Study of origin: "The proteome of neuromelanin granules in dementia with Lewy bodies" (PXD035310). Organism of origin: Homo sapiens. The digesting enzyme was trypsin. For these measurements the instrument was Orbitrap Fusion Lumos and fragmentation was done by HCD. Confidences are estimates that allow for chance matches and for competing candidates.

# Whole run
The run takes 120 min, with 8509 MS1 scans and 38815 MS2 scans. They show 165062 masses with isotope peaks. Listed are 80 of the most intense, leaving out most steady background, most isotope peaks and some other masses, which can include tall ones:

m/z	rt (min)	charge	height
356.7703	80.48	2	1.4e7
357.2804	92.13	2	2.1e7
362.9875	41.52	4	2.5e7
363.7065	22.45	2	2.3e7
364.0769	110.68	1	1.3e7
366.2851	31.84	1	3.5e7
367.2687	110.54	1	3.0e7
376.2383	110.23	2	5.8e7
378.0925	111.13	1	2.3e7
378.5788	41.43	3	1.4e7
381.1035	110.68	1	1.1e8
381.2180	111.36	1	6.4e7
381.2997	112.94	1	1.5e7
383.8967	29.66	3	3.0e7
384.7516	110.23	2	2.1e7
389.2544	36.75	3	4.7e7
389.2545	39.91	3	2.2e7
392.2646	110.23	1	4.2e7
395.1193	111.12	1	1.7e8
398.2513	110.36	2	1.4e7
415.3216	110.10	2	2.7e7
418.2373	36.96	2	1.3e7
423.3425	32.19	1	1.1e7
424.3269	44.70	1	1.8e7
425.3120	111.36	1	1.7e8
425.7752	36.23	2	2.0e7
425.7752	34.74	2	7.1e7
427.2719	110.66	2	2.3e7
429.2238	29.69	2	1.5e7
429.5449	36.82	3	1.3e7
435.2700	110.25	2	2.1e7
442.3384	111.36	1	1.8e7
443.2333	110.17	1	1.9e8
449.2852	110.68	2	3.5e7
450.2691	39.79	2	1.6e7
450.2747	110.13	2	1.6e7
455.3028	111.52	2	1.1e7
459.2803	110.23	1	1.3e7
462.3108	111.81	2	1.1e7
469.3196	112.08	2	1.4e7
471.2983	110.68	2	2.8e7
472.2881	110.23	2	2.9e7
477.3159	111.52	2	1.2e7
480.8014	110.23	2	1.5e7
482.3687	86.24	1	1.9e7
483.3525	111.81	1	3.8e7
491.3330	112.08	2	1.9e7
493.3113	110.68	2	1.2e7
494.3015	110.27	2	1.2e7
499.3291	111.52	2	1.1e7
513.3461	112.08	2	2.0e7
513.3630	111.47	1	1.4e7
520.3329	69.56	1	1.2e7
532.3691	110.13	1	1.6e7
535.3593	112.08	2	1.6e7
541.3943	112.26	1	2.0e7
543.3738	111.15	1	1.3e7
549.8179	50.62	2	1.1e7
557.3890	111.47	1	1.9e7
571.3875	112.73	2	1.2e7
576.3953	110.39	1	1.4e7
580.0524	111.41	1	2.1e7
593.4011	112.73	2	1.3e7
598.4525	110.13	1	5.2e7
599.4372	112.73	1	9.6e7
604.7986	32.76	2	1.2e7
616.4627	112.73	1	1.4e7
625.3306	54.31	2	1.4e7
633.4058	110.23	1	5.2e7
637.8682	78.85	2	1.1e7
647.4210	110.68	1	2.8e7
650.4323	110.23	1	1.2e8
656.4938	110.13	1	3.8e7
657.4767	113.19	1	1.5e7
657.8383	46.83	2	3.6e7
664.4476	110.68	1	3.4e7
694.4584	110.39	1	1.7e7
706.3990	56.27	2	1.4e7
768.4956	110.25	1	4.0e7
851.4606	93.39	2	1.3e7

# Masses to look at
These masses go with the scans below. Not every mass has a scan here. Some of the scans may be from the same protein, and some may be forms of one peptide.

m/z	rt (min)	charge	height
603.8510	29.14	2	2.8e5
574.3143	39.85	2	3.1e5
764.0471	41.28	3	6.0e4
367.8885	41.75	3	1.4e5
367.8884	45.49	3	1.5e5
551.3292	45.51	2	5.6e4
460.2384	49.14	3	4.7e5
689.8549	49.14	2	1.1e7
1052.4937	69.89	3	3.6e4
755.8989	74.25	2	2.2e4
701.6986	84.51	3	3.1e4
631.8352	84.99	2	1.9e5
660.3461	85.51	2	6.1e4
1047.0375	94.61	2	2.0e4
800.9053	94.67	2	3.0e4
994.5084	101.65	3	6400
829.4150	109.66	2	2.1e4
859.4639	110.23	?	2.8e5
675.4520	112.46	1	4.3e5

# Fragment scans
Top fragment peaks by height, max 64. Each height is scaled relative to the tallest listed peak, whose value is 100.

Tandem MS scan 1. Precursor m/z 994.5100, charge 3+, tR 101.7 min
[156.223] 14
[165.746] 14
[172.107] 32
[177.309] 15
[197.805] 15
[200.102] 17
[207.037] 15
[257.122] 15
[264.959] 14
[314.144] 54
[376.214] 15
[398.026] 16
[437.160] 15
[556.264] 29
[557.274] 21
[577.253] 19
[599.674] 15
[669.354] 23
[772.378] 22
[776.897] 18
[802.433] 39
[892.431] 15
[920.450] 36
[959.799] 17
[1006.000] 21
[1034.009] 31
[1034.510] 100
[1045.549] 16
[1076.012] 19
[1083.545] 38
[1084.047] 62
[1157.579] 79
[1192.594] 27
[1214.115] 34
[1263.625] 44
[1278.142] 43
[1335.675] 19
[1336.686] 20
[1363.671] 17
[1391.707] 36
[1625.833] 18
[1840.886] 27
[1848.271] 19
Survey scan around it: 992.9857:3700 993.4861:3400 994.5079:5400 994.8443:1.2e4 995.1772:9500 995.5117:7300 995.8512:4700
Best candidate: [+57.0215]-AAGGIELFVGGIGPDGHIAFNEPGSSLVSR (confidence 0.40)
Protein: Glucosamine-6-phosphate deaminase 1 (GNPDA1, P46926), if the peptide is right
Peak labels: 172.107: a2 | 200.102: b2 | 257.122: b3 | 314.144: b4 | 556.264: b6 | 669.354: b7 | 776.897: y15-H2O 2+ | 802.433: y8 | 920.450: y18 2+ | 1034.009: y21 2+ | 1083.545: y22 2+ | 1084.047: y22 2+ isotope | 1192.594: y11 | 1263.625: y12 | 1278.142: y25 2+ | 1391.707: y28 2+

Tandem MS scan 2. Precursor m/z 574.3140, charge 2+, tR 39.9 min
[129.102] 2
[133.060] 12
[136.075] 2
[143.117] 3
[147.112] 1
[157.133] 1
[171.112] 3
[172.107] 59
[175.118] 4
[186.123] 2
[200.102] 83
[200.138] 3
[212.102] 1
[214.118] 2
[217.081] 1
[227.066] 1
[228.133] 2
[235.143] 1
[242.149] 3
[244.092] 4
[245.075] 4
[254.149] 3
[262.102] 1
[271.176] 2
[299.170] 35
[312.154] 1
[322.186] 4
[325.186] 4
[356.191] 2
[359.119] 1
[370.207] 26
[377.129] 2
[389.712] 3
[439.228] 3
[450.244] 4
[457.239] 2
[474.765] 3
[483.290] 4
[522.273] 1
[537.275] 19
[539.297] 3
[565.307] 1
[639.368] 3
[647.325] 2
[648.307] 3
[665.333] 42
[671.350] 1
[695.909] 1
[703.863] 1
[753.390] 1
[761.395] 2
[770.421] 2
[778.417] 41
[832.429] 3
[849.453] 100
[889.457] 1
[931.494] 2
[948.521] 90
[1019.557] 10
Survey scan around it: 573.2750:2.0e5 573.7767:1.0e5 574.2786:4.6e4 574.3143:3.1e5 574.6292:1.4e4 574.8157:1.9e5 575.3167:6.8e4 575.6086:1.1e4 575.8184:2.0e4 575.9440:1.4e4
Best candidate: [+57.0215]-AAVAIQSQFR (confidence 0.85)
Protein: Calmodulin regulator protein PCP4 (PCP4, P48539)
Peak labels: 143.117: int(AV-CO) | 171.112: int(AV) | 172.107: a2 | 175.118: y1 | 200.102: b2 | 242.149: int(IQ) | 271.176: a3 | 299.170: b3 | 322.186: y2 | 370.207: b4 | 389.712: y6 2+ | 450.244: y3 | 457.239: int(IQSQ) | 474.765: y8 2+ | 483.290: b5 | 537.275: y4 | 565.307: precursor-H2O 2+ | 647.325: y5-H2O | 648.307: y5-NH3 | 665.333: y5 | 761.395: y6-NH3 | 778.417: y6 | 832.429: y7-NH3 | 849.453: y7 | 931.494: y8-NH3 | 948.521: y8 | 1019.557: y9

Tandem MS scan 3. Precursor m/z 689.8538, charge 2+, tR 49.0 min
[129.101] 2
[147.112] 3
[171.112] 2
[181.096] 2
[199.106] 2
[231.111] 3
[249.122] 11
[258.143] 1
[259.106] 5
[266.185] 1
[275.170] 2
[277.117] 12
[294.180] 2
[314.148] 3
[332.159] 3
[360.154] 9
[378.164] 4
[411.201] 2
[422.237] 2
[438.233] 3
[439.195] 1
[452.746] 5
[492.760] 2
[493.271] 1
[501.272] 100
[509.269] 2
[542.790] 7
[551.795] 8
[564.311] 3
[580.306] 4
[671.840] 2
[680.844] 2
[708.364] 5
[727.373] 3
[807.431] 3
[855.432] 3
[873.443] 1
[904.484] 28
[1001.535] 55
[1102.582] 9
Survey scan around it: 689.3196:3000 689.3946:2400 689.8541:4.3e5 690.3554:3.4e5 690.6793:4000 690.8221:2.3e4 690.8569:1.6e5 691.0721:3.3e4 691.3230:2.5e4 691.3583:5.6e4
Best candidate: EFTPPVQAAYQK (confidence 0.99)
Protein: Hemoglobin subunit beta (HBB, P68871) (or a close relative)
Peak labels: 129.101: y1-H2O | 147.112: y1 | 171.112: int(TP-CO) | 181.096: int(TP-H2O) | 199.106: int(TP) | 249.122: a2 | 258.143: y2-NH3 | 259.106: b2-H2O | 275.170: y2 | 277.117: b2 | 294.180: int(PPV) | 360.154: b3-H2O | 378.164: b3 | 422.237: int(PPVQ) | 438.233: y3 | 452.746: y8 2+ | 492.760: y9-NH3 2+ | 493.271: int(PPVQA) | 501.272: y9 2+ | 509.269: y4 | 542.790: y10-H2O 2+ | 551.795: y10 2+ | 564.311: int(PPVQAA) | 580.306: y5 | 680.844: precursor-H2O 2+ | 708.364: y6 | 807.431: y7 | 904.484: y8 | 1001.535: y9 | 1102.582: y10

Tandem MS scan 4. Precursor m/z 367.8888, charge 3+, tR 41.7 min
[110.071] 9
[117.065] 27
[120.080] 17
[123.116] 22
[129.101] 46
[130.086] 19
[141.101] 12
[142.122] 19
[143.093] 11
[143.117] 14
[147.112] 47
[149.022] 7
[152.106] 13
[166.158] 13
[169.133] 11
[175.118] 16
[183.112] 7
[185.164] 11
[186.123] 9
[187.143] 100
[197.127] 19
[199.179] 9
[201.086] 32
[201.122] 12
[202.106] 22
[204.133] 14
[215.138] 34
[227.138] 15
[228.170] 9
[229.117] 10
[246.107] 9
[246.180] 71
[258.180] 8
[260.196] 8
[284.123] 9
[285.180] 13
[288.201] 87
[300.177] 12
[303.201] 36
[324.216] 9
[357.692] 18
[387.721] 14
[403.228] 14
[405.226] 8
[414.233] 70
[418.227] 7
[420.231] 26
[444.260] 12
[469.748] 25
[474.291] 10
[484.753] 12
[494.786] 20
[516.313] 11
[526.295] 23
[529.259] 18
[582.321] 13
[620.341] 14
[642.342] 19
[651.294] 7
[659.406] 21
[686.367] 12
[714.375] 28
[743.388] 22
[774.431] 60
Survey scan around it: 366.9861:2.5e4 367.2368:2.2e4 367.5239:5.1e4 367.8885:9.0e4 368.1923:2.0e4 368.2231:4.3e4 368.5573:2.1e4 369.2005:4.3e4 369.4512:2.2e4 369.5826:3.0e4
Best candidate: LTLDK[+57.0215]LDVK (confidence 0.40); alternatively LTLDKLD[+57.0215]VK (confidence 0.35)
Protein: Phosphoglycerate kinase 1 (PGK1, P00558), if the peptide is right
Peak labels under the best match: 129.101: y1-H2O | 130.086: y1-NH3 | 147.112: y1 | 187.143: a2 | 197.127: b2-H2O | 215.138: b2 | 228.170: y2-H2O | 246.180: y2 | 387.721: y6 2+ | 414.233: int(LDK[+57.0215]) | 420.231: b7-NH3 2+ | 444.260: y7 2+ | 474.291: y4 | 494.786: y8 2+ | 529.259: int(DK[+57.0215]LD) | 659.406: y5 | 774.431: y6

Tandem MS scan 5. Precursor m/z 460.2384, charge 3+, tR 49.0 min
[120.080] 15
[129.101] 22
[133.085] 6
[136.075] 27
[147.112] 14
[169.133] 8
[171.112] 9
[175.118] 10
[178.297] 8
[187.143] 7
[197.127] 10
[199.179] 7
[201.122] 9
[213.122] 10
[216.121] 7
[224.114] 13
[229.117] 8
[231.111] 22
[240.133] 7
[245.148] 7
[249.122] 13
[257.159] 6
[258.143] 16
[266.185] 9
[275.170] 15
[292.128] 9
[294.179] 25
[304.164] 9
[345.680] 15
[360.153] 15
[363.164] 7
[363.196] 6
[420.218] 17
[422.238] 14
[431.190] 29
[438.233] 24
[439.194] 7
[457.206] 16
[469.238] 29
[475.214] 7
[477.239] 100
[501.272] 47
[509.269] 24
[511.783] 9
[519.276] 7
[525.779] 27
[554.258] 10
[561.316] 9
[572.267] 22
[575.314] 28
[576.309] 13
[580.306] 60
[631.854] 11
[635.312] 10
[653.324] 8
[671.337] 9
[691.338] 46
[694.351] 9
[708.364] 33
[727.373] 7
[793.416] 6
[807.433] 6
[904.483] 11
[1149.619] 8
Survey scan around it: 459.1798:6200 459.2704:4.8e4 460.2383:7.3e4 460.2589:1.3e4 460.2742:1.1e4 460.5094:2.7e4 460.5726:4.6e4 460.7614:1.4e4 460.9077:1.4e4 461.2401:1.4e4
Same neutral mass as scan 3, in a different charge state and at about the same time. Shared peaks include that scan's y2, y3, y4, y5, y6, y7, y8 and y9 2+.
Best candidate: EFTPPVQAAYQK (confidence 0.99)
Protein: Hemoglobin subunit beta (HBB, P68871) (or a close relative)
Peak labels: 120.080: Imm-F | 129.101: y1-H2O | 136.075: Imm-Y | 147.112: y1 | 169.133: int(PV-CO) | 197.127: int(PV) | 249.122: a2 | 257.159: y2-H2O | 258.143: y2-NH3 | 275.170: y2 | 292.128: int(YQ) | 294.179: int(PPV) | 360.153: b3-H2O | 363.164: int(AYQ) | 422.238: int(PPVQ) | 438.233: y3 | 457.206: b4-H2O | 475.214: b4 | 501.272: y9 2+ | 509.269: y4 | 554.258: b5-H2O | 572.267: b5 | 580.306: y5 | 653.324: b6-H2O | 671.337: b6 | 691.338: y6-NH3 | 708.364: y6 | 807.433: y7 | 904.483: y8
Further peaks fit a co-eluting peptide: LDKSQIHDIVLVGGSTR (4+), giving 175.118: y1 | 229.117: b2 | 363.196: y3 | 420.218: y4 | 477.239: y5 | 576.309: y6 | 1149.619: b10

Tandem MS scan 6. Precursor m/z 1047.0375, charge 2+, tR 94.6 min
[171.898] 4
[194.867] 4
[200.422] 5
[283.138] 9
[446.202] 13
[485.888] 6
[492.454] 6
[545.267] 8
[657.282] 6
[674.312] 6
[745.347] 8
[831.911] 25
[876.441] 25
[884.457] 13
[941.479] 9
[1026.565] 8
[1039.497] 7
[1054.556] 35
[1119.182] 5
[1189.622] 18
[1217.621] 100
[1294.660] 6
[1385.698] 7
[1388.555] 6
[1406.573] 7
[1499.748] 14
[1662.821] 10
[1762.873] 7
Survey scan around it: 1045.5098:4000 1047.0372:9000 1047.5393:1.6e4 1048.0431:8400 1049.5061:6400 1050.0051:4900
Best candidate: [+57.0215]-GRLDSGQLGLYPANYVEAI (confidence 0.20); alternatively GRLD[+57.0215]SGQLGLYPANYVEAI (confidence 0.05)
Protein: Protein kinase C and casein kinase substrate in neurons protein 1 (PACSIN1, Q9BY11), if the peptide is right
Peak labels under the best match: 283.138: int(PAN) | 446.202: int(YPAN) | 545.267: int(PANYV) | 674.312: int(PANYVE) | 831.911: b15 2+ | 876.441: y8 | 884.457: b8 | 941.479: b9 | 1026.565: a10 | 1039.497: y9 | 1054.556: b10 | 1189.622: a11 | 1217.621: b11 | 1385.698: b13 | 1499.748: b14 | 1662.821: b15

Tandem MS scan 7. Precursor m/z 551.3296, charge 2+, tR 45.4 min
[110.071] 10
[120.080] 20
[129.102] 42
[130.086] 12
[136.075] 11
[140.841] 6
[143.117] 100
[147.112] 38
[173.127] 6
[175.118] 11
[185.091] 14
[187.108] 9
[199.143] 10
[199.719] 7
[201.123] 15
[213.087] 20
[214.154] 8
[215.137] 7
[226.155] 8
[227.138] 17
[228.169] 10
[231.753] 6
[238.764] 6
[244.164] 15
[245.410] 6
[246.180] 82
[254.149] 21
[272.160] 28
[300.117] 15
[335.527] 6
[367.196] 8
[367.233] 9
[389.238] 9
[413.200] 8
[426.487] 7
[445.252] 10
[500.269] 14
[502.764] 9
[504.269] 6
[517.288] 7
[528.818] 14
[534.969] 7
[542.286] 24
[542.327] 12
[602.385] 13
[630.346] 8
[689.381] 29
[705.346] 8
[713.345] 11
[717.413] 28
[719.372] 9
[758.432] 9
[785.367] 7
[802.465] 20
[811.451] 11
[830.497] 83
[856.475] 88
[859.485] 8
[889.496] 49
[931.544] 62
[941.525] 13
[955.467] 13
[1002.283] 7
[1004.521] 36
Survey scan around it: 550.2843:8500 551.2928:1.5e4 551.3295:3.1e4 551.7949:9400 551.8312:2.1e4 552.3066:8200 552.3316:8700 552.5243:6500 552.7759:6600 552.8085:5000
Best candidate: [+57.0215]-LTLDKLDVK (confidence 0.85)
Protein: Phosphoglycerate kinase 1 (PGK1, P00558)
Peak labels: 129.102: y1-H2O | 130.086: y1-NH3 | 143.117: a1 | 147.112: y1 | 215.137: int(TL) | 228.169: y2-H2O | 244.164: a2 | 246.180: y2 | 254.149: b2-H2O | 272.160: b2 | 367.233: b3-H2O | 500.269: b4 | 542.327: precursor-H2O 2+ | 602.385: y5 | 717.413: y6 | 830.497: y7 | 856.475: b7 | 931.544: y8

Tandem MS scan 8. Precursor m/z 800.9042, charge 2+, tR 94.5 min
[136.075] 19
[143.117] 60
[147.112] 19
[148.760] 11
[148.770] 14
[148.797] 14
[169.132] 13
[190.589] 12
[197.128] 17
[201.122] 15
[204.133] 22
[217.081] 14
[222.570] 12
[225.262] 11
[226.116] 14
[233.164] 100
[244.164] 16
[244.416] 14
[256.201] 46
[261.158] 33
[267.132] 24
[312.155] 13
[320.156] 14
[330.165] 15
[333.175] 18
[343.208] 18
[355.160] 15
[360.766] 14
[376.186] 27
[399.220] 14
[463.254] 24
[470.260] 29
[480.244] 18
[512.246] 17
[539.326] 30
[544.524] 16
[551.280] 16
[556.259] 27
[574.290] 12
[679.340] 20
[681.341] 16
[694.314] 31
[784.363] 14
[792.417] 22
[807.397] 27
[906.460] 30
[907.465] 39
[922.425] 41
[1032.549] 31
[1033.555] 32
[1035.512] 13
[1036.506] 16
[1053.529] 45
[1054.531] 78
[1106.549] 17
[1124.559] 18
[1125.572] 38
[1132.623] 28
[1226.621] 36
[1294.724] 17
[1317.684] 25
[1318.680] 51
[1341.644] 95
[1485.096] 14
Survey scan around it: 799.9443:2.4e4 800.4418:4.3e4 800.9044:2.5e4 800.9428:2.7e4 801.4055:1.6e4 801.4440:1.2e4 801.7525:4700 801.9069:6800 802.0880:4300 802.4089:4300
Best candidate: FLDTAFNLQAFEGK (confidence 0.99)
Protein: 2-oxoglutarate dehydrogenase-like, mitochondrial (OGDHL, Q9ULD0)
Peak labels: 147.112: y1 | 204.133: y2 | 233.164: a2 | 261.158: b2 | 312.155: int(LDT-H2O) | 320.156: int(TAF) | 330.165: int(LDT) | 333.175: y3 | 376.186: b3 | 480.244: y4 | 551.280: y5 | 679.340: y6 | 792.417: y7 | 906.460: y8 | 1035.512: y9-H2O | 1036.506: y9-NH3 | 1053.529: y9 | 1106.549: y10-H2O | 1124.559: y10

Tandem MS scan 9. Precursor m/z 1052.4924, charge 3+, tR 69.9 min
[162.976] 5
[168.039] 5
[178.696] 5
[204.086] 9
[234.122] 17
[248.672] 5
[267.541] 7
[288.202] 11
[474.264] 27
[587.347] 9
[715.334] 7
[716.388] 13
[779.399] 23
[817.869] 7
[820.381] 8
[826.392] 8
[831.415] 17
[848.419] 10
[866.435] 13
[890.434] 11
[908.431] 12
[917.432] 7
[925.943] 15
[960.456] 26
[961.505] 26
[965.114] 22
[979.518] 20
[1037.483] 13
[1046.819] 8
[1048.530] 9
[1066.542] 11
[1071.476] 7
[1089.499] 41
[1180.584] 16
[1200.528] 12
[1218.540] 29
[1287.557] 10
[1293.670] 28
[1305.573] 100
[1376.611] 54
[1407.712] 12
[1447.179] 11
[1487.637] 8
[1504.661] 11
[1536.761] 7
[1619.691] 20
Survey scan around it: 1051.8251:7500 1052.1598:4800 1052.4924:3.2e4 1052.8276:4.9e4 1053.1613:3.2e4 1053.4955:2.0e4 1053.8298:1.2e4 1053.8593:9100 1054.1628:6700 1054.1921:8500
Best candidate: IAESHLQSISNLNEN[+0.9840]QASEEEDELGELR (confidence 0.98)
Protein: Protein phosphatase 1 regulatory subunit 1B (PPP1R1B, Q9UD71)
Peak labels: 288.202: y2 | 474.264: y4 | 587.347: y5 | 716.388: y6 | 779.399: b7 | 826.392: b15 2+ | 831.415: y7 | 848.419: b8-H2O | 866.435: b8 | 917.432: b17-NH3 2+ | 925.943: b17 2+ | 960.456: y8 | 961.505: b9-H2O | 979.518: b9 | 1046.819: precursor-NH3 3+ | 1048.530: b10-H2O | 1066.542: b10 | 1071.476: y9-H2O | 1089.499: y9 | 1180.584: b11 | 1200.528: y10-H2O | 1218.540: y10 | 1287.557: y11-H2O | 1293.670: b12 | 1305.573: y11 | 1376.611: y12 | 1407.712: b13 | 1487.637: y13-NH3 | 1504.661: y13 | 1536.761: b14 | 1619.691: y14

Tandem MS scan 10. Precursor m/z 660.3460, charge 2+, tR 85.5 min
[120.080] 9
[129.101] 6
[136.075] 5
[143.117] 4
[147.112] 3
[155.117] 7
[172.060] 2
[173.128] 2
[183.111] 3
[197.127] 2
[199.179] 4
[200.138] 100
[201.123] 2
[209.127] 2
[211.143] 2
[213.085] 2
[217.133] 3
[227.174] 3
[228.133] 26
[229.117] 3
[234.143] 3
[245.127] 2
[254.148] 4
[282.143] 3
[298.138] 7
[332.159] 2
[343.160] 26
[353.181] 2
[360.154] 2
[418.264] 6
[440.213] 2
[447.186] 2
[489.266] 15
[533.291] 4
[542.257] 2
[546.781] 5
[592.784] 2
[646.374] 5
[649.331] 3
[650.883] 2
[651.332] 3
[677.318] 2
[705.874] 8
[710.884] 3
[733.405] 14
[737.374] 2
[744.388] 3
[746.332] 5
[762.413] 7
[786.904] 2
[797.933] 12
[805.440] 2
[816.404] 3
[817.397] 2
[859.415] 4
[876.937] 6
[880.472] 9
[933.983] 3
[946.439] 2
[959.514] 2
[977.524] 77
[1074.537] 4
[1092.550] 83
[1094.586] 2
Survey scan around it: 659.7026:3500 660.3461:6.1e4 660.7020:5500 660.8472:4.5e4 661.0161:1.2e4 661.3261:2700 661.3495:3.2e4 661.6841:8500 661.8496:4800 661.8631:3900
Best candidate: [+57.0215]-GIDPFSLDALSK (confidence 0.60)
Protein: T-complex protein 1 subunit zeta (CCT6A, P40227), if the peptide is right
Peak labels: 120.080: Imm-F | 129.101: y1-H2O | 147.112: y1 | 173.128: int(SL-CO) | 183.111: int(SL-H2O) | 200.138: a2 | 201.123: int(SL) | 213.085: int(DP) | 217.133: int(PF-CO) | 228.133: b2 | 229.117: int(ID) | 234.143: y2 | 245.127: int(PF) | 332.159: int(PFS) | 343.160: b3 | 360.154: int(DPF) | 418.264: y4 | 440.213: b4 | 447.186: int(DPFS) | 489.266: y9 2+ | 533.291: y5 | 546.781: y10 2+ | 646.374: y6 | 651.332: precursor-H2O 2+ | 733.405: y7 | 880.472: y8 | 959.514: y9-H2O | 977.524: y9 | 1074.537: y10-H2O | 1092.550: y10

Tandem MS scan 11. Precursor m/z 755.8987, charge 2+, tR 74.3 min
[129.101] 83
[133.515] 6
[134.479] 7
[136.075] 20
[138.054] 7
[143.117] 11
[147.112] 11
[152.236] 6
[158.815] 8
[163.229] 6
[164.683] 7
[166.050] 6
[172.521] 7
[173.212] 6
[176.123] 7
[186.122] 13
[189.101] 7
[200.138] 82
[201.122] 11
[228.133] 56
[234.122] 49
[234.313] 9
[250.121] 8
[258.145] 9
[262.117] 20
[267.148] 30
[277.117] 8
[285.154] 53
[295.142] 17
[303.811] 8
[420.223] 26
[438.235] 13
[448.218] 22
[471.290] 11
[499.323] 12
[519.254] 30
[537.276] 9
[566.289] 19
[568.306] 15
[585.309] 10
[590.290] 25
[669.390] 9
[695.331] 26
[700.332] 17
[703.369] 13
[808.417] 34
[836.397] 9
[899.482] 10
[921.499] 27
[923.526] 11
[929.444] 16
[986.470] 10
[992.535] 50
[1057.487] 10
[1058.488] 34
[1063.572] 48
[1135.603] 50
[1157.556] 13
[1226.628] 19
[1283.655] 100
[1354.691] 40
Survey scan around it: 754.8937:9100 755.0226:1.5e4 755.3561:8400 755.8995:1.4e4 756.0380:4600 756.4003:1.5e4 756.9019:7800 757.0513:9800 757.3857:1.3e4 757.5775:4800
Best candidate: [+57.0215]-VAGYAALLEQYQK (confidence 0.85)
Protein: Alpha-soluble NSF attachment protein (NAPA, P54920)
Peak labels: 129.101: a1 | 136.075: Imm-Y | 147.112: y1 | 200.138: a2 | 228.133: b2 | 258.145: y2-NH3 | 285.154: b3 | 420.223: y3-H2O | 438.235: y3 | 448.218: b4 | 519.254: b5 | 566.289: y4 | 590.290: b6 | 695.331: y5 | 703.369: b7 | 808.417: y6 | 921.499: y7 | 992.535: y8 | 1063.572: y9 | 1226.628: y10 | 1283.655: y11 | 1354.691: y12

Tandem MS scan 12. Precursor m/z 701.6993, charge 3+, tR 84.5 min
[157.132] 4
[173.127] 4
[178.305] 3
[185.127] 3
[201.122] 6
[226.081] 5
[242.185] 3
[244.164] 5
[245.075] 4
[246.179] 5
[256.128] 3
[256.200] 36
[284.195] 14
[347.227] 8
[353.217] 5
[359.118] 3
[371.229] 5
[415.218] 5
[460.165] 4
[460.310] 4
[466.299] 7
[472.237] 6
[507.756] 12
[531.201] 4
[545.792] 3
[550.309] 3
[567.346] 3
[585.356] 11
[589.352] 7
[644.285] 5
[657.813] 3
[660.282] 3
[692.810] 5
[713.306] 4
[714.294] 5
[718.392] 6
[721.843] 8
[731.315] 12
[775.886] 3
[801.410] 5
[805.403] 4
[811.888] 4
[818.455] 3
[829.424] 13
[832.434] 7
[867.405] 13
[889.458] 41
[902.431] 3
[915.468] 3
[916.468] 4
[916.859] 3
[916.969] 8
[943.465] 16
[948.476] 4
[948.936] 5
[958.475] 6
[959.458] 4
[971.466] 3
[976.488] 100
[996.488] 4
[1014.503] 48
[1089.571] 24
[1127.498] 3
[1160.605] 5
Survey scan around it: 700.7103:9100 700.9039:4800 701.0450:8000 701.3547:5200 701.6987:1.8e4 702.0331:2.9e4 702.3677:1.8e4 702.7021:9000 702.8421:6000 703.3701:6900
Best candidate: [+57.0215]-LISLTDENALSGNEELTVK (confidence 0.70)
Protein: Endoplasmin (HSP90B1, P14625), if the peptide is right
Peak labels: 157.132: int(AL-CO) | 173.127: int(IS-CO) | 185.127: int(AL) | 201.122: int(IS) | 245.075: int(DE) | 246.179: y2 | 256.200: a2 | 284.195: b2 | 347.227: y3 | 353.217: b3-H2O | 359.118: int(DEN) | 371.229: b3 | 460.165: int(TDEN) | 460.310: y4 | 466.299: b4-H2O | 567.346: b5-H2O | 585.356: b5 | 589.352: y5 | 718.392: y6 | 829.424: b7 | 832.434: y7 | 889.458: y8 | 915.468: a8 | 916.468: a8 isotope | 943.465: b8 | 958.475: y9-H2O | 959.458: y9-NH3 | 976.488: y9 | 996.488: b9-H2O | 1014.503: b9 | 1089.571: y10 | 1160.605: y11

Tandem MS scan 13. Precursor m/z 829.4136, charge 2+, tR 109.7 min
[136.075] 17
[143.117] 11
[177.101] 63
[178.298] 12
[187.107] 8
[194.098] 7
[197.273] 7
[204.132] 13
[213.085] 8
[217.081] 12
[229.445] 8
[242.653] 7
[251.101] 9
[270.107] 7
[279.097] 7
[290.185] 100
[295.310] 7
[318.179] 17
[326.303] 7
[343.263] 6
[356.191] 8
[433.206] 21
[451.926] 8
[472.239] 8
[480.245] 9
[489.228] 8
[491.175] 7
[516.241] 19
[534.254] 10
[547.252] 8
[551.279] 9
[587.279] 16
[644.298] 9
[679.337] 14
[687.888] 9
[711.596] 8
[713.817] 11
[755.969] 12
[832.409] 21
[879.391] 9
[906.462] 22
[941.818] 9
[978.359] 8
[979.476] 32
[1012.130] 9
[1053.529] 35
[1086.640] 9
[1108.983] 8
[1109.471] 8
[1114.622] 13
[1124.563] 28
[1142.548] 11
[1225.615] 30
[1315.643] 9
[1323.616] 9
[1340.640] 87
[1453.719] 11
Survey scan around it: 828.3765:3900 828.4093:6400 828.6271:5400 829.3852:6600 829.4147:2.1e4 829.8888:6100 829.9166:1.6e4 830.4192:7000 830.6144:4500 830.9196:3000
Relative to scan 8, the neutral mass is about 57.02 Da heavier. The peaks in common include scan 8's y2, y4, y5, y6, y8, y9 and y10. Shifted by that mass: that scan's b2 to 318.179, b3 to 433.206.
Best candidate: [+57.0215]-FLDTAFNLQAFEGK (confidence 0.85)
Protein: 2-oxoglutarate dehydrogenase-like, mitochondrial (OGDHL, Q9ULD0)
Peak labels: 177.101: a1 | 187.107: y2-NH3 | 204.132: y2 | 217.081: int(DT) | 290.185: a2 | 318.179: b2 | 356.191: int(NLQ) | 433.206: b3 | 480.245: y4 | 516.241: b4-H2O | 534.254: b4 | 551.279: y5 | 587.279: b5-H2O | 679.337: y6 | 906.462: y8 | 979.476: b8 | 1053.529: y9 | 1124.563: y10 | 1225.615: y11 | 1323.616: y12-NH3 | 1340.640: y12 | 1453.719: y13

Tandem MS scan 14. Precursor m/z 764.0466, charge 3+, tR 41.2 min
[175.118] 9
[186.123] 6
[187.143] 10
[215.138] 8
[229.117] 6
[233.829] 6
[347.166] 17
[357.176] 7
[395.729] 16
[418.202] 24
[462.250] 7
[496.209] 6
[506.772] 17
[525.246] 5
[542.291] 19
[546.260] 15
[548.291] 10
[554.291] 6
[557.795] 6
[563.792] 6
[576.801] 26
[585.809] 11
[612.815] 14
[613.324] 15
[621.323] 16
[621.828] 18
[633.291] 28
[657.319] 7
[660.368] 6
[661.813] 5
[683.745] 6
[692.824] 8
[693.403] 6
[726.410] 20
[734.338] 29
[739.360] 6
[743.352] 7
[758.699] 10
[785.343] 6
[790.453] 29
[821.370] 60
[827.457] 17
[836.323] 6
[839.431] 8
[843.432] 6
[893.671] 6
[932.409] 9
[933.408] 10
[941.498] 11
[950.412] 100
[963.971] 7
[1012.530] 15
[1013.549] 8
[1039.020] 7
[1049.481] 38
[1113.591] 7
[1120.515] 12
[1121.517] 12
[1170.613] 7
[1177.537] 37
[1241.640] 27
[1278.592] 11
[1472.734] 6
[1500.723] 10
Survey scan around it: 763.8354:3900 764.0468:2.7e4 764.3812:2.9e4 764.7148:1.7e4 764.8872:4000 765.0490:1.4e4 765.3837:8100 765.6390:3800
Best candidate: [+57.0215]-KAEGVALTNATGAVESTSQAGDR (confidence 0.70); alternatively K[+57.0215]AEGVALTNATGAVESTSQAGDR (confidence 0.15)
Protein: Protein kinase C and casein kinase substrate in neurons protein 1 (PACSIN1, Q9BY11)
Peak labels under the best match: 175.118: y1 | 186.123: b1 | 187.143: int(LT-CO) | 215.138: int(LT) | 229.117: int(VE) | 347.166: y3 | 357.176: int(AEGV) | 418.202: y4 | 462.250: b9-H2O 2+ | 506.772: b10 2+ | 525.246: y10 2+ | 542.291: b5 | 546.260: y5 | 548.291: b11-H2O 2+ | 576.801: b12-H2O 2+ | 585.809: b12 2+ | 612.815: b13-NH3 2+ | 613.324: b6 | 621.323: b13 2+ | 621.828: b13 2+ isotope | 633.291: y6 | 726.410: b7 | 734.338: y7 | 821.370: y8 | 827.457: b8 | 932.409: y9-H2O | 933.408: y9-H2O isotope | 941.498: b9 | 950.412: y9 | 963.971: b20-NH3 2+ | 1012.530: b10 | 1049.481: y10 | 1113.591: b11 | 1120.515: y11 | 1121.517: y11 isotope | 1170.613: b12 | 1177.537: y12 | 1241.640: b13 | 1278.592: y13

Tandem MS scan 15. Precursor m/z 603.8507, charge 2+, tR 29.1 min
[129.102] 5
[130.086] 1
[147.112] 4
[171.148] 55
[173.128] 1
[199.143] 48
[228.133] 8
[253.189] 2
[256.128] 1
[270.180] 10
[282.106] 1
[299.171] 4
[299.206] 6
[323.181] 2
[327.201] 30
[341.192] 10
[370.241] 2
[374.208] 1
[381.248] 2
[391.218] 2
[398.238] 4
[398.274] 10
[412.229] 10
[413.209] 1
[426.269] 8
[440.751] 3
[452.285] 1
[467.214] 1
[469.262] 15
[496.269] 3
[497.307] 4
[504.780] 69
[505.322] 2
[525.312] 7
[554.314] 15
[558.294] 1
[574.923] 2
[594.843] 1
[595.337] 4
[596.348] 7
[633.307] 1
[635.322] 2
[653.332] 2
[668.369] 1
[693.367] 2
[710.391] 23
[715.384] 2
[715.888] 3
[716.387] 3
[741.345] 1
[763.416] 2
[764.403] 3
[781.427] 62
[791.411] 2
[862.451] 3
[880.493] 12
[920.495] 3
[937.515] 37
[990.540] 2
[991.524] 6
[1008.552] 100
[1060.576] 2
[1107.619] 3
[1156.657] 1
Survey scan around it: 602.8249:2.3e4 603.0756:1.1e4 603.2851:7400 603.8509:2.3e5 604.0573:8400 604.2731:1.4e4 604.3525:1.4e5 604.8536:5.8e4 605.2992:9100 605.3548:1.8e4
Best candidate: VVAGVANALAH[+57.0215]K (confidence 0.90)
Protein: Hemoglobin subunit beta (HBB, P68871) (or a close relative)
Peak labels: 129.102: y1-H2O | 130.086: y1-NH3 | 147.112: y1 | 171.148: a2 | 199.143: b2 | 228.133: int(VAG) | 270.180: b3 | 299.171: int(NAL) | 299.206: a4 | 323.181: y2-H2O | 327.201: b4 | 341.192: y2 | 391.218: y7 2+ | 398.274: a5 | 412.229: y3 | 426.269: b5 | 440.751: y8 2+ | 469.262: y9 2+ | 496.269: y10-NH3 2+ | 497.307: b6 | 504.780: y10 2+ | 525.312: y4 | 554.314: y11 2+ | 594.843: precursor-H2O 2+ | 595.337: precursor-NH3 2+ | 596.348: y5 | 693.367: y6-NH3 | 710.391: y6 | 764.403: y7-NH3 | 781.427: y7 | 880.493: y8 | 920.495: y9-NH3 | 937.515: y9 | 991.524: y10-NH3 | 1008.552: y10 | 1060.576: b11 | 1107.619: y11

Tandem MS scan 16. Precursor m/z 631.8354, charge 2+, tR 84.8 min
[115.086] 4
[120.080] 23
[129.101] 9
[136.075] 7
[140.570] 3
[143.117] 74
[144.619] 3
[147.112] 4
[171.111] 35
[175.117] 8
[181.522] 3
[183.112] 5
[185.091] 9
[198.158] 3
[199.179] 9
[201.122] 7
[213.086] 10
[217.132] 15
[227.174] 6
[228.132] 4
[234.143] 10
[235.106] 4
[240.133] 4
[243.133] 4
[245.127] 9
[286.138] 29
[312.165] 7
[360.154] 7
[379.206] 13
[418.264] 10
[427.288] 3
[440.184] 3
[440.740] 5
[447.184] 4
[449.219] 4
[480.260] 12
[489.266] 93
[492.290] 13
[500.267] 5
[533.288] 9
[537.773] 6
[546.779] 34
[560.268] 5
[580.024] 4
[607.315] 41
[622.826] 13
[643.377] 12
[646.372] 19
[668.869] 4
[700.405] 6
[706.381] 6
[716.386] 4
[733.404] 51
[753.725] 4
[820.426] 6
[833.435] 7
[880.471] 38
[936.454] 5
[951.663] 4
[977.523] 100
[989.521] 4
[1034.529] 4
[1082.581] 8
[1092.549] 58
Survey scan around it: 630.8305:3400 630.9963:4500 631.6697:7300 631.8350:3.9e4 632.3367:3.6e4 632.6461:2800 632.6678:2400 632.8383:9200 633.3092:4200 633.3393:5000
Best candidate: GIDPFSLDALSK (confidence 0.95)
Protein: T-complex protein 1 subunit zeta (CCT6A, P40227)
Peak labels: 120.080: Imm-F | 129.101: y1-H2O | 143.117: a2 | 147.112: y1 | 171.111: b2 | 183.112: int(SL-H2O) | 185.091: int(DP-CO) | 201.122: int(SL) | 213.086: int(DP) | 217.132: int(PF-CO) | 234.143: y2 | 235.106: int(FS) | 245.127: int(PF) | 286.138: b3 | 360.154: int(DPF) | 418.264: y4 | 440.740: y8 2+ | 447.184: int(DPFS) | 480.260: y9-H2O 2+ | 489.266: y9 2+ | 533.288: y5 | 537.773: y10-H2O 2+ | 546.779: y10 2+ | 560.268: int(PFSLD) | 622.826: precursor-H2O 2+ | 646.372: y6 | 733.404: y7 | 880.471: y8 | 977.523: y9 | 1092.549: y10

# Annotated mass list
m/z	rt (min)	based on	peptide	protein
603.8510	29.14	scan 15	VVAGVANALAH[+57.0215]K	HBB (or a close relative)
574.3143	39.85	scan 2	[+57.0215]-AAVAIQSQFR	PCP4
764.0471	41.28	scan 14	[+57.0215]-KAEGVALTNATGAVESTSQAGDR (site uncertain)	PACSIN1
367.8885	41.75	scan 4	LTLDK[+57.0215]LDVK (only a guess)	PGK1, if the peptide is right
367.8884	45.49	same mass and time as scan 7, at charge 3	[+57.0215]-LTLDKLDVK	PGK1
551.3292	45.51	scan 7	[+57.0215]-LTLDKLDVK	PGK1
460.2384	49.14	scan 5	EFTPPVQAAYQK	HBB (or a close relative)
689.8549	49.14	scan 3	EFTPPVQAAYQK	HBB (or a close relative)
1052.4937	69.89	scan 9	IAESHLQSISNLNEN[+0.9840]QASEEEDELGELR	PPP1R1B
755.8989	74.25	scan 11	[+57.0215]-VAGYAALLEQYQK	NAPA
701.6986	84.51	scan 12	[+57.0215]-LISLTDENALSGNEELTVK (uncertain)	HSP90B1, if the peptide is right
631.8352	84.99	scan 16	GIDPFSLDALSK	CCT6A
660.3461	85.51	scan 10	[+57.0215]-GIDPFSLDALSK (uncertain)	CCT6A, if the peptide is right
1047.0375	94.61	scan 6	[+57.0215]-GRLDSGQLGLYPANYVEAI (only a guess)	PACSIN1, if the peptide is right
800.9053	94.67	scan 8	FLDTAFNLQAFEGK	OGDHL
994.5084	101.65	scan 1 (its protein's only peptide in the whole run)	[+57.0215]-AAGGIELFVGGIGPDGHIAFNEPGSSLVSR (only a guess)	GNPDA1, if the peptide is right (rests on one peptide)
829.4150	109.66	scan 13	[+57.0215]-FLDTAFNLQAFEGK	OGDHL
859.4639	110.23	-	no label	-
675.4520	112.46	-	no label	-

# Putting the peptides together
- Scans 3, 5 and 15: 2 peptides of Hemoglobin subunit beta (HBB, P68871). These scans cover residues 122-145 of its 147 residues. 1 of the peptides could also come from a close relative.